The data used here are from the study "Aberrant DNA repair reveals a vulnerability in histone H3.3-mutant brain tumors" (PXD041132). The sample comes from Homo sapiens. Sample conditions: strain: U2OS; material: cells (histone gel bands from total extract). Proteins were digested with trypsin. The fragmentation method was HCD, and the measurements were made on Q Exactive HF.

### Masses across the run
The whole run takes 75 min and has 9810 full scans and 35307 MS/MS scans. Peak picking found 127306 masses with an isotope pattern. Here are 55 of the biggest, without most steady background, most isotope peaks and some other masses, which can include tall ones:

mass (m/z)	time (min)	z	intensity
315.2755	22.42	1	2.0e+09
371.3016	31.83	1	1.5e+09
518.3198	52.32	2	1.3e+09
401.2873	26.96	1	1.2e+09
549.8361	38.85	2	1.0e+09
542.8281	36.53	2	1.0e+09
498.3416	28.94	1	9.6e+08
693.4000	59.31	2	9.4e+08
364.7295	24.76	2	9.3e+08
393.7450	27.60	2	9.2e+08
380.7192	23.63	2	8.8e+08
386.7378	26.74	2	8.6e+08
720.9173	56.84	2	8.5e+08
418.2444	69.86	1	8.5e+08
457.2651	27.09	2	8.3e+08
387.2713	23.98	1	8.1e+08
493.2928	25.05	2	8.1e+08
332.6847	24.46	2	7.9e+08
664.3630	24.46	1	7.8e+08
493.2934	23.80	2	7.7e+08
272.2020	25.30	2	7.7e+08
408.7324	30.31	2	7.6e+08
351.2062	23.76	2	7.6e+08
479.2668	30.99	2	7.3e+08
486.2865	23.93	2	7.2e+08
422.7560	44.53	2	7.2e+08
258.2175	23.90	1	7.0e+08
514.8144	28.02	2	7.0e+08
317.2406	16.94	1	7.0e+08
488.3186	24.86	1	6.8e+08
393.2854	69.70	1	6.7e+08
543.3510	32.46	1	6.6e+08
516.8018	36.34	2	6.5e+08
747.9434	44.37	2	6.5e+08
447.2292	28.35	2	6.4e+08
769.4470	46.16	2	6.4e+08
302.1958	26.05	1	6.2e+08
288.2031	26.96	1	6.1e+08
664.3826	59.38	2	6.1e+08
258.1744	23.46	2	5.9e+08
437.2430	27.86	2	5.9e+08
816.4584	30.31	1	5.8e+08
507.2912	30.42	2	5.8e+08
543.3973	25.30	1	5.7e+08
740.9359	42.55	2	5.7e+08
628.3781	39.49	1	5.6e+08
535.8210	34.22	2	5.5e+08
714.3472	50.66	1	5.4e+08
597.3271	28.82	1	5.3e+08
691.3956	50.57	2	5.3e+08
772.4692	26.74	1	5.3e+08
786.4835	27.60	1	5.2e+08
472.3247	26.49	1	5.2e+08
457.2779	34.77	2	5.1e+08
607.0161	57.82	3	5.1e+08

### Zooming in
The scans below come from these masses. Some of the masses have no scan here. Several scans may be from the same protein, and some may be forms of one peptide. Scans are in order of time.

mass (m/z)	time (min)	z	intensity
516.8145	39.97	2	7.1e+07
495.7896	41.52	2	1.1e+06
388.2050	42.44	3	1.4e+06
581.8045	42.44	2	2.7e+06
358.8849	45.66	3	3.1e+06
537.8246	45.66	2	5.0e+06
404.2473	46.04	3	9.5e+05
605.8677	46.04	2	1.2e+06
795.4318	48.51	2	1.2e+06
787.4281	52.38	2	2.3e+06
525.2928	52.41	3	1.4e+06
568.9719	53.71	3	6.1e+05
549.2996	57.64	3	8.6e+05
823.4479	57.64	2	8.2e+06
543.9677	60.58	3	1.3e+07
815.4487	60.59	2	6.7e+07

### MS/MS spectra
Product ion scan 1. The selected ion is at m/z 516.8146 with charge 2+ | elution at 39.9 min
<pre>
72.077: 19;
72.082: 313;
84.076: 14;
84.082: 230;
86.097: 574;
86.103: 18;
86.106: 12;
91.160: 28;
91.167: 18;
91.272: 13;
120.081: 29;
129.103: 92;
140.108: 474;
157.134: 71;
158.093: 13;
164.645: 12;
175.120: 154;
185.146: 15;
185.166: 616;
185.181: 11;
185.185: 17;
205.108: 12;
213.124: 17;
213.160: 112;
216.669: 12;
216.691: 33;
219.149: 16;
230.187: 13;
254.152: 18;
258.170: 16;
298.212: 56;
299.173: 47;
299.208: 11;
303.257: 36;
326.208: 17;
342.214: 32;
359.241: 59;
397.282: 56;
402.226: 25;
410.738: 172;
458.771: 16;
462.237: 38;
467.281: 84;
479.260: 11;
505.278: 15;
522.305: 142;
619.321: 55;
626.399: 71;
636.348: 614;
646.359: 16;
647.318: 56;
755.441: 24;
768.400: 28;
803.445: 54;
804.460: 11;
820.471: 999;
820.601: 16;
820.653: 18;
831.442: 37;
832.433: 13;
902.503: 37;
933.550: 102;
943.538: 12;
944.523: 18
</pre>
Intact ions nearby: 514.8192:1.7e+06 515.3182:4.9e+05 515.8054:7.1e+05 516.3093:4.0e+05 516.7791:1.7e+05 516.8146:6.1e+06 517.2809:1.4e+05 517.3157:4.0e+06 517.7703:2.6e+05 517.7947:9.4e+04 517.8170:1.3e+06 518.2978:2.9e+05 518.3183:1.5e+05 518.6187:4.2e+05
Assignment: VIK[Propionyl]NYK[Propionyl]R
Certainty: good
Labelled peaks:
ion	m/z
y1	175.120
y2	359.241
y3	522.305
y4	636.348
y5	820.471
y5^2+	410.738
y6	933.550
y6^2+	467.281
b2	213.160
b3	397.282
y1-17	158.093
y2-17	342.214
y3-17	505.278
y4-17	619.321
y5-17	803.445
y5-17^2+	402.226
y6-17^2+	458.771
a2	185.166
internal-IK[Propionyl]	298.212
internal-K[Propionyl]N	299.173
internal-K[Propionyl]NY	462.237
internal-K[Propionyl]NYK[Propionyl]	646.359
imm(V)	72.082
imm(L/I)	86.097

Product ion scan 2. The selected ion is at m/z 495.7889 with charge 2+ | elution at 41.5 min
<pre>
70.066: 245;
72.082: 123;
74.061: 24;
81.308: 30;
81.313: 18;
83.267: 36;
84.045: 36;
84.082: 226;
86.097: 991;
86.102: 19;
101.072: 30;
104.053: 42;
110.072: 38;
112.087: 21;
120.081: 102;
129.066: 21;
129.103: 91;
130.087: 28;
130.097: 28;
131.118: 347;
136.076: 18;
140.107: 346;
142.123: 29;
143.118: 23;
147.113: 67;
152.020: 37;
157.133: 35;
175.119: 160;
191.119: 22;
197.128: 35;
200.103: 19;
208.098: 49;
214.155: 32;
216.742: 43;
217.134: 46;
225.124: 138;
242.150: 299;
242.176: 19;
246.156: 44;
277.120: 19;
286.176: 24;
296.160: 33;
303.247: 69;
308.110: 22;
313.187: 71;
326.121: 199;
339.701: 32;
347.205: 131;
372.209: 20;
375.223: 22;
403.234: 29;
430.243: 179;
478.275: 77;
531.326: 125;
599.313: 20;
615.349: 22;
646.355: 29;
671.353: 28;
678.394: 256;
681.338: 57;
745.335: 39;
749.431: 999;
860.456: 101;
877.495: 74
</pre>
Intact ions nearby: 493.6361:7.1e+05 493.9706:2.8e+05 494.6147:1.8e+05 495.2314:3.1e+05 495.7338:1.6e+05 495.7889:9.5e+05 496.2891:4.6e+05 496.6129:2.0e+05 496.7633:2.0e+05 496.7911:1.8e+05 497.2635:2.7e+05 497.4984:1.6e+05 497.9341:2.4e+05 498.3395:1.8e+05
Assignment: LQAFK[Propionyl]TAR
Certainty: good
Labelled peaks:
ion	m/z
y1	175.119
y2	246.156
y3	347.205
y4	531.326
y5	678.394
y5^2+	339.701
y6	749.431
y6^2+	375.223
y7	877.495
b2	242.150
b3	313.187
y7-17	860.456
y7-18^2+	430.243
b2-17	225.124
b3-17	296.160
a2	214.155
internal-QA	200.103
internal-K[Propionyl]T	286.176
internal-AFK[Propionyl]	403.234
imm(T)	74.061
imm(Q-17)	84.045
imm(L/I)	86.097
imm(Q)	101.072
imm(R-17)	112.087
imm(F)	120.081

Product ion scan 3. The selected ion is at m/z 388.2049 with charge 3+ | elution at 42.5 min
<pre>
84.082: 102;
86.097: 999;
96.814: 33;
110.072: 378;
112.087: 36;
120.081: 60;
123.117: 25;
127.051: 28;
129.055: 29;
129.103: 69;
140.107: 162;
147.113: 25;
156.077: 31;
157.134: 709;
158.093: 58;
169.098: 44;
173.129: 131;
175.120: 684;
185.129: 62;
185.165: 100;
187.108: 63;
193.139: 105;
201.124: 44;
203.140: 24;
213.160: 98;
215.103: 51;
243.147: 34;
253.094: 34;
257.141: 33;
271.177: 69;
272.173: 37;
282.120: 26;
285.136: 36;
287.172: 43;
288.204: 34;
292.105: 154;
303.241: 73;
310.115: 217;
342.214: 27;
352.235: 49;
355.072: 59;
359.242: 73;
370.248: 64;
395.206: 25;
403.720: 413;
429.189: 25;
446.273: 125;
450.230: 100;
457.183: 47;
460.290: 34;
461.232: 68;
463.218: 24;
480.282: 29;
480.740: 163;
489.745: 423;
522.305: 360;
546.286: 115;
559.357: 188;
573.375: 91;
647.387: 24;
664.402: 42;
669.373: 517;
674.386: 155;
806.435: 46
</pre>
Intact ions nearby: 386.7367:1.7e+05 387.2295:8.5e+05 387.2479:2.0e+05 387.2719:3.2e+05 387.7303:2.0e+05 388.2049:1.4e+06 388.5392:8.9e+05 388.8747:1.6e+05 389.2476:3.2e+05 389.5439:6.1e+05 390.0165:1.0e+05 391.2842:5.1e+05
Assignment: AIGDHFYK[Propionyl]R
Certainty: good
Labelled peaks:
ion	m/z
y1	175.120
y2	359.242
y3	522.305
y4	669.373
y5	806.435
y5^2+	403.720
y6^2+	461.232
y7^2+	489.745
y8^2+	546.286
b2	185.129
y1-17	158.093
y2-17	342.214
y5-17^2+	395.206
y7-18^2+	480.740
a2	157.134
internal-DH	253.094
internal-HF-28	257.141
internal-HF	285.136
internal-GDH	310.115
internal-GDHF	457.183
imm(L/I)	86.097
imm(H)	110.072
imm(R-17)	112.087
imm(F)	120.081

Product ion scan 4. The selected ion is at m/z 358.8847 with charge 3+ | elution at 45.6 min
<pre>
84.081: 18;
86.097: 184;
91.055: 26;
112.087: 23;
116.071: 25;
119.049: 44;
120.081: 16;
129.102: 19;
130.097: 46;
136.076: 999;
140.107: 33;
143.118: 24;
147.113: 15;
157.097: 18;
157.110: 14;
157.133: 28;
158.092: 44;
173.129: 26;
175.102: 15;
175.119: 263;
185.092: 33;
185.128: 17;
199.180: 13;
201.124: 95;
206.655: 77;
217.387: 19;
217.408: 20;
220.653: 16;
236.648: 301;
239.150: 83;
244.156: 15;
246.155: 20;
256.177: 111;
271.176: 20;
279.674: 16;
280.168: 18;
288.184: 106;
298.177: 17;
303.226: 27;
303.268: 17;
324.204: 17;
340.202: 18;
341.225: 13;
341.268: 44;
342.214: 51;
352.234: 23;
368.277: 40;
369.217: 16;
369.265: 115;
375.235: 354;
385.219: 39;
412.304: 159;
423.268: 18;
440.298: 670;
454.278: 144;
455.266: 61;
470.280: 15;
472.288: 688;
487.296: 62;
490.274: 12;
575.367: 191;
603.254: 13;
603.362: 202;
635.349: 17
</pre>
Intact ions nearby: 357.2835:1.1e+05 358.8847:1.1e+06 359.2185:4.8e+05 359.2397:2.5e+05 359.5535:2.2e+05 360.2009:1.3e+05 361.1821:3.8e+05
Assignment: VRIAYPSLR
Certainty: firm
Labelled peaks:
ion	m/z
y1	175.119
y3	375.235
y4	472.288
y4^2+	236.648
y5	635.349
b2	256.177
b3	369.265
b4	440.298
b4^2+	220.653
b5	603.362
y1-18	157.110
y1-17	158.092
y2-17	271.176
y4-18	454.278
y4-17	455.266
b2-17	239.150
b3-17	352.234
b4-17	423.268
b7-18^2+	385.219
a3	341.268
a4	412.304
a5	575.367
internal-PS-28	157.097
internal-IA-28	157.133
internal-SL-28	173.129
internal-PS	185.092
internal-IA	185.128
internal-SL	201.124
internal-PSL-18	280.168
internal-PSL	298.177
imm(L/I)	86.097
imm(R-17)	112.087
imm(Y)	136.076

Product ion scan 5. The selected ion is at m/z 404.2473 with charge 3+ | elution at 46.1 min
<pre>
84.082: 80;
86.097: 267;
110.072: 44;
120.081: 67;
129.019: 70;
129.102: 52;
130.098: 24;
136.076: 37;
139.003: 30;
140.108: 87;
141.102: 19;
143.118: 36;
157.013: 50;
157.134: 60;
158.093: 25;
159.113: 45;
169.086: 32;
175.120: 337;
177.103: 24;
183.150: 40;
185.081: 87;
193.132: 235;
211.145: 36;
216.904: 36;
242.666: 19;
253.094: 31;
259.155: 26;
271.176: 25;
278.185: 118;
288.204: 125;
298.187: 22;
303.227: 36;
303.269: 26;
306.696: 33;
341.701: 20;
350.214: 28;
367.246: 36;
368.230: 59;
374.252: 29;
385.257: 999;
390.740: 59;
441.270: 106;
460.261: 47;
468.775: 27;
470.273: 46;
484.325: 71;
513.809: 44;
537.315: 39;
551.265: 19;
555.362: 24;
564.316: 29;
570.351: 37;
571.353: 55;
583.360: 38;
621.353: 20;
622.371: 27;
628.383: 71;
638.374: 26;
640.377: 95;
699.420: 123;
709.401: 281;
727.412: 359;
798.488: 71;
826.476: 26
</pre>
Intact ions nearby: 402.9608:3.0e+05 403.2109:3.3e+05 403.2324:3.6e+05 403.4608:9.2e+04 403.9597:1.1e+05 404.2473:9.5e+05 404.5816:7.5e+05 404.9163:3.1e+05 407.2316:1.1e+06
Assignment: ALRELGSVPLR
Certainty: firm
Labelled peaks:
ion	m/z
y1	175.120
y2	288.204
y3	385.257
y3^2+	193.132
y4	484.325
y4^2+	242.666
y5	571.353
y6	628.383
y9^2+	513.809
y10^2+	570.351
b4	470.273
b5	583.360
b6	640.377
b7	727.412
b8	826.476
y1-17	158.093
y2-17	271.176
y3-18	367.246
y3-17	368.230
b6-18	622.371
b7-18	709.401
a2	157.134
a5	555.362
a7	699.420
a8	798.488
internal-PL-28	183.150
internal-PL	211.145
imm(L/I)	86.097

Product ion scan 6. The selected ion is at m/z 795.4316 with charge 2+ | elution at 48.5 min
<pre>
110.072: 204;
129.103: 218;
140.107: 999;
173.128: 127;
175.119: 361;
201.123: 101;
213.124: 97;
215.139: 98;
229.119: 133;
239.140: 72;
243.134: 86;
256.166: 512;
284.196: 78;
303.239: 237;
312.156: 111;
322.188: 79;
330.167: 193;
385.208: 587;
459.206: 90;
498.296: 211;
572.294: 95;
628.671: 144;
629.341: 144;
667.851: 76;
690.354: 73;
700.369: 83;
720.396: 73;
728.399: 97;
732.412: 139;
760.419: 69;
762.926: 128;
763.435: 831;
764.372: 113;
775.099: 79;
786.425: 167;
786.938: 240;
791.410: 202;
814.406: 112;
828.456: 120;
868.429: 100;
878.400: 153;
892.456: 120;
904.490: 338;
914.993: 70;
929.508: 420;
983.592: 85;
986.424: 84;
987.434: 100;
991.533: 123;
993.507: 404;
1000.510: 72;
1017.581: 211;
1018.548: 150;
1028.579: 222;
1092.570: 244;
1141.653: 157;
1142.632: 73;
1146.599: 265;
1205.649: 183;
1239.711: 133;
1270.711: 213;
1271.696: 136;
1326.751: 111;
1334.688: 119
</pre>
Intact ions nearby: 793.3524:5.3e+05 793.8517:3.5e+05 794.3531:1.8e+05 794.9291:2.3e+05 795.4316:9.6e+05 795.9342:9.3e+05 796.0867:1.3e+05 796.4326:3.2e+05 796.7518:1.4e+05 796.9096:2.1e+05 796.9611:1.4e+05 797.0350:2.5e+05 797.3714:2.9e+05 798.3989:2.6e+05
Assignment: AK[Propionyl]ELVTKAEM[Oxidation]LER
Certainty: good
Labelled peaks:
ion	m/z
y1	175.119
y6	764.372
y7	892.456
y8	993.507
y9	1092.570
y10	1205.649
y11	1334.688
y11^2+	667.851
b2	256.166
b3	385.208
b4	498.296
y7-64	828.456
y8-64	929.508
y9-64	1028.579
y10-64	1141.653
b2-17	239.140
precursor-64^2+	763.435
precursor-18^2+	786.425

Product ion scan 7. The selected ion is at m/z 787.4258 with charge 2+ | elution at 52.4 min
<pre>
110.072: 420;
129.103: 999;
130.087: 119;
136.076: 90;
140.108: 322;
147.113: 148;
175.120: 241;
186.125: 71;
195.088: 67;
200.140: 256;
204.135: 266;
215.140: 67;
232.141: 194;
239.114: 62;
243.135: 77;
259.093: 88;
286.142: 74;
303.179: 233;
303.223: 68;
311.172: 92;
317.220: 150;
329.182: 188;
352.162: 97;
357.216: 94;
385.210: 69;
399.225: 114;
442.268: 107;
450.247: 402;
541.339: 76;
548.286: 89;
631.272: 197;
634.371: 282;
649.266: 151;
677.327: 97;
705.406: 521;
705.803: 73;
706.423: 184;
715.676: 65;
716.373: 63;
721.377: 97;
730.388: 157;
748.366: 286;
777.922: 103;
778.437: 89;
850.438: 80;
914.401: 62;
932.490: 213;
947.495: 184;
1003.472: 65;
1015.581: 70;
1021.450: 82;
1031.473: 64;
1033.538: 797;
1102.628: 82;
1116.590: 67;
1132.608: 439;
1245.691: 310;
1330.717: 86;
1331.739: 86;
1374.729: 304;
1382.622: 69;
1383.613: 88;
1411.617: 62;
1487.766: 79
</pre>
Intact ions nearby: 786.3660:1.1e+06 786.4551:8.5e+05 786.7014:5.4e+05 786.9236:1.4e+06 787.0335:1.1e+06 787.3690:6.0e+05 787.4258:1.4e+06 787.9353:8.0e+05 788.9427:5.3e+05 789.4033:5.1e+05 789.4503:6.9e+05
Assignment: AKELVTK[Propionyl]AEMLER
Certainty: good
Labelled peaks:
ion	m/z
y1	175.120
y4	548.286
y5	677.327
y6	748.366
y7	932.490
y8	1033.538
y9	1132.608
y10	1245.691
y11	1374.729
b2	200.140
b3	329.182
b4	442.268
b5	541.339
b3-18	311.172
precursor-18^2+	778.437
internal-TK[Propionyl]A	357.216
internal-K[Propionyl]AE	385.210

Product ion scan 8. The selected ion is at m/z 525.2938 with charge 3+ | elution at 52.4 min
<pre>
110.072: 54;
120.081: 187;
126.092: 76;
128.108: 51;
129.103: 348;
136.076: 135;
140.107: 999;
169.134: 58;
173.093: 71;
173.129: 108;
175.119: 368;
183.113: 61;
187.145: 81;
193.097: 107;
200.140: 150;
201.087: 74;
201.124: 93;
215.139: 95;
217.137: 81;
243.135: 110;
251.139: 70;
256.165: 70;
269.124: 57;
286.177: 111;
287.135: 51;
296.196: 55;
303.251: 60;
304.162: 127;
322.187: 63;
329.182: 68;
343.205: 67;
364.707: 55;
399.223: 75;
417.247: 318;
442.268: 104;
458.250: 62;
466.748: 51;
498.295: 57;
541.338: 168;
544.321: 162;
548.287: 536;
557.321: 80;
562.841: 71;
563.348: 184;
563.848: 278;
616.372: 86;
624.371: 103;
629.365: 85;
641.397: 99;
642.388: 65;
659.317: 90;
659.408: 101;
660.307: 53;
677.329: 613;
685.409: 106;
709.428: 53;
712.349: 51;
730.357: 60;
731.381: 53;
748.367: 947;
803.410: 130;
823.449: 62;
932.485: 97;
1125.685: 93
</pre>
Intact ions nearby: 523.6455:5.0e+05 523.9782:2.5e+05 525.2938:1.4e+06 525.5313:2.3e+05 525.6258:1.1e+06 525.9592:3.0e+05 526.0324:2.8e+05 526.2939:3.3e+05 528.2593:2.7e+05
Same neutral mass as scan 7, in a different charge state and at about the same time. The peaks in common include scan 7's b3, b4, b5, y1, y4, y5, y6 and y7.
Assignment: AKELVTK[Propionyl]AEMLER
Certainty: good
Labelled peaks:
ion	m/z
y1	175.119
y2	304.162
y3	417.247
y4	548.287
y5	677.329
y6	748.367
y7	932.485
y7^2+	466.748
b2	200.140
b3	329.182
b4	442.268
b5	541.338
b6	642.388
y2-17	287.135
y5-18	659.317
y5-17	660.307
y6-18	730.357
b2-17	183.113
b6-18	624.371
internal-AE-28	173.093
internal-VT-28	173.129
internal-AE	201.087
internal-VT	201.124
internal-EL-28	215.139
internal-EL	243.135
internal-K[Propionyl]A	256.165
internal-TK[Propionyl]	286.177

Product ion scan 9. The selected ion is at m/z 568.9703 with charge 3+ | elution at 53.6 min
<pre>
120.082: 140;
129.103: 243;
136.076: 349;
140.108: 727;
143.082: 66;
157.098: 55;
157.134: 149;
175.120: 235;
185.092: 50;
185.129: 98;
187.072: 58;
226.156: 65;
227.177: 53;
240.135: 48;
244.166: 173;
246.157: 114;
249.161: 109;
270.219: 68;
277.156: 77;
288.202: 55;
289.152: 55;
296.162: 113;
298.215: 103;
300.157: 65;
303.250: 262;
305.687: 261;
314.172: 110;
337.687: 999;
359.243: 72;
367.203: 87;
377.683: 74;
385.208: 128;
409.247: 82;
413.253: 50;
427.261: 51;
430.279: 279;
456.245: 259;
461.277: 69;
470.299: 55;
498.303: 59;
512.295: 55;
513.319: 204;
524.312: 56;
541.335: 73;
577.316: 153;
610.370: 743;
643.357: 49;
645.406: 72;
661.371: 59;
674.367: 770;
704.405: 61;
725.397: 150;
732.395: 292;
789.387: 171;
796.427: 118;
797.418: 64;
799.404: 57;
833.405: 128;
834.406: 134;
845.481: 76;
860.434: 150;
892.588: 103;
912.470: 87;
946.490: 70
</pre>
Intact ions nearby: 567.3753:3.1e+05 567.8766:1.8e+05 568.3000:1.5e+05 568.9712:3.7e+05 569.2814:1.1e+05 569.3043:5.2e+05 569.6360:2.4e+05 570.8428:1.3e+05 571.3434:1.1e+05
Assignment: AAEK[Propionyl]LYLADPM[Oxidation]K[Propionyl]AR
Certainty: good
Labelled peaks:
ion	m/z
y1	175.120
y2	246.157
y3	430.279
y4	577.316
y5	674.367
y5^2+	337.687
y7	860.434
b2	143.082
b4	456.245
b6	732.395
b7	845.481
y3-17	413.253
y4-64	513.319
y5-64	610.370
y5-64^2+	305.687
y6-64	725.397
a6	704.405
internal-LAD	300.157
internal-AEK[Propionyl]	385.208
internal-K[Propionyl]LY	461.277
imm(Y)	136.076

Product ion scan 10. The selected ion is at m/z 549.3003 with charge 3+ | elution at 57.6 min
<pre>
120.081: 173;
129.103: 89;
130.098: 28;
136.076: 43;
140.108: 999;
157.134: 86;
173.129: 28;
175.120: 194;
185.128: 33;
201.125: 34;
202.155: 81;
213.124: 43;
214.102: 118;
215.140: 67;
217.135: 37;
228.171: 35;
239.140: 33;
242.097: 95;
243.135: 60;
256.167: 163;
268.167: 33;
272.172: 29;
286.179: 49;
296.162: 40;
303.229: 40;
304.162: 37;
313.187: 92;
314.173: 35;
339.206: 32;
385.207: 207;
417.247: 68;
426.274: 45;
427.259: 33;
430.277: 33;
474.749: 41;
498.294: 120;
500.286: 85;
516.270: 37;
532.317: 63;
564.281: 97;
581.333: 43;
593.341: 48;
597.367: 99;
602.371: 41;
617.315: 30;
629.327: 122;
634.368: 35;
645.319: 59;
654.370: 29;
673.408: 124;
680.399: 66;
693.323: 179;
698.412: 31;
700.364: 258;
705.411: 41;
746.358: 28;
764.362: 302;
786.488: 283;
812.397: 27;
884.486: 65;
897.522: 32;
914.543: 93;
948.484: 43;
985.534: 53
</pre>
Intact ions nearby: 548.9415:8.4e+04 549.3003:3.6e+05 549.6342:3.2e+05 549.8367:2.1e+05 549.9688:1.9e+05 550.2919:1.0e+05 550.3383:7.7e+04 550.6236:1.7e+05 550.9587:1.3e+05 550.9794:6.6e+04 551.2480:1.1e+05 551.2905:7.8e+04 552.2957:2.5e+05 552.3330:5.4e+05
Compared with scan 6, this peptide measures about 56.03 Da heavier. Shared peaks include scan 6's b2, b3, b4, y1 and y6. Shifted by that mass: that scan's y7 to 948.484.
Assignment: AK[Propionyl]ELVTK[Propionyl]AEM[Oxidation]LER
Certainty: good
Labelled peaks:
ion	m/z
y1	175.120
y2	304.162
y3	417.247
y4	564.281
y5	693.323
y6	764.362
y7	948.484
y7^2+	474.749
b2	256.167
b3	385.207
b4	498.294
b5	597.367
b6	698.412
y4-64	500.286
y5-64	629.327
y6-64	700.364
y6-18	746.358
y7-64	884.486
y8-64	985.534
y8-18^2+	516.270
b2-17	239.140
b6-18	680.399
a2	228.171
internal-K[Propionyl]EL	427.259

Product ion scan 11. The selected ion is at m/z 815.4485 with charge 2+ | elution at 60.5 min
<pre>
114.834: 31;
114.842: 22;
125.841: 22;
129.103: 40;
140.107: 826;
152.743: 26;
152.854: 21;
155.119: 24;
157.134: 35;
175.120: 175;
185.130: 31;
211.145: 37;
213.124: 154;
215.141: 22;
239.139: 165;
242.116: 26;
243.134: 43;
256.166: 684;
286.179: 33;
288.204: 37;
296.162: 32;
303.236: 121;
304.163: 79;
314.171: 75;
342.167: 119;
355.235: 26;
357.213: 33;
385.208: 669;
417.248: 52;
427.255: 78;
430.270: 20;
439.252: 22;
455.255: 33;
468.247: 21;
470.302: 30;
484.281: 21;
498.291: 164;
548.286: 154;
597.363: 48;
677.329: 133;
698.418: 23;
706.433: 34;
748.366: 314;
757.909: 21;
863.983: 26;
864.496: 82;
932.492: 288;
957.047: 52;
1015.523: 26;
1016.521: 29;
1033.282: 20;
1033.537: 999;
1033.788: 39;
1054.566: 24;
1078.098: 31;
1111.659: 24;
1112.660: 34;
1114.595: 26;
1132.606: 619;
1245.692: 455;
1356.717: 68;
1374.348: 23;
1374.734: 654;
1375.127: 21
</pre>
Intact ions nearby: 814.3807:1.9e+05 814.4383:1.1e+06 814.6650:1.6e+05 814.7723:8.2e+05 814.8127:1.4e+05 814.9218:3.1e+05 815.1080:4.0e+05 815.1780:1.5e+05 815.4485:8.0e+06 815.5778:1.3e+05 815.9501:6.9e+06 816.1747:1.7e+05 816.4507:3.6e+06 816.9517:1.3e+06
Compared with scan 8, this peptide measures about 56.02 Da heavier. The peaks in common include that scan's y1, y2, y3, y4, y5, y6 and y7. Shifted by that mass: that scan's b2 to 256.166, b3 to 385.208, b4 to 498.291, b5 to 597.363, b6 to 698.418.
Assignment: AK[Propionyl]ELVTK[Propionyl]AEMLER
Certainty: good
Labelled peaks:
ion	m/z
y1	175.120
y2	304.163
y3	417.248
y4	548.286
y5	677.329
y6	748.366
y7	932.492
y8	1033.537
y9	1132.606
y10	1245.692
y11	1374.734
b2	256.166
b3	385.208
b4	498.291
b5	597.363
b6	698.418
y8-18	1015.523
y8-17	1016.521
y9-18	1114.595
y11-18	1356.717
b2-17	239.139
a3	357.213
a4	470.302
internal-EL-28	215.141
internal-EL	243.134
internal-TK[Propionyl]	286.179
internal-K[Propionyl]E-18	296.162
internal-K[Propionyl]E	314.171
internal-K[Propionyl]EL	427.255

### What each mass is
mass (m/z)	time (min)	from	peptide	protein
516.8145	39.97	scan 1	VIK[Propionyl]NYK[Propionyl]R	MAGEA4 (or a close relative)
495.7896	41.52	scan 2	LQAFK[Propionyl]TAR	MTHFSD
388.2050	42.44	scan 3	AIGDHFYK[Propionyl]R	PPM1G
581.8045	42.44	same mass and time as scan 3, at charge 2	AIGDHFYK[Propionyl]R	PPM1G
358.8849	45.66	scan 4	VRIAYPSLR	MAGEA4
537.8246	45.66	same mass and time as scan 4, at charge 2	VRIAYPSLR	MAGEA4
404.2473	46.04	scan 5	ALRELGSVPLR	MTHFSD (or a close relative)
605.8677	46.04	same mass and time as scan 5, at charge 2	ALRELGSVPLR	MTHFSD (or a close relative)
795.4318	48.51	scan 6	AK[Propionyl]ELVTKAEM[Oxidation]LER	MAGEA4
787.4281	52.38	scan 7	AKELVTK[Propionyl]AEMLER	MAGEA4
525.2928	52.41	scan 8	AKELVTK[Propionyl]AEMLER	MAGEA4
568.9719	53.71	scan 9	AAEK[Propionyl]LYLADPM[Oxidation]K[Propionyl]AR	SRP9
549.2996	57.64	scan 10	AK[Propionyl]ELVTK[Propionyl]AEM[Oxidation]LER	MAGEA4
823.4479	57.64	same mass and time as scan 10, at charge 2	AK[Propionyl]ELVTK[Propionyl]AEM[Oxidation]LER	MAGEA4
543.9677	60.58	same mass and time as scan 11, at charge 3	AK[Propionyl]ELVTK[Propionyl]AEMLER	MAGEA4
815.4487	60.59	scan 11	AK[Propionyl]ELVTK[Propionyl]AEMLER	MAGEA4

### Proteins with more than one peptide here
- Scans 1, 4, 6, 7, 8, 10 and 11: 3 peptides of Melanoma-associated antigen 4 (MAGEA4, P43358). These scans cover residues 127-146 and 298-306 of its 317 residues. 1 of the peptides could also come from a close relative.
- Scans 2 and 5: 2 peptides of Isoform 3 of Methenyltetrahydrofolate synthase domain-containing protein (MTHFSD, Q2M296-3). These scans cover residues 53-60 and 325-335 of its 383 residues. 1 of the peptides could also come from a close relative.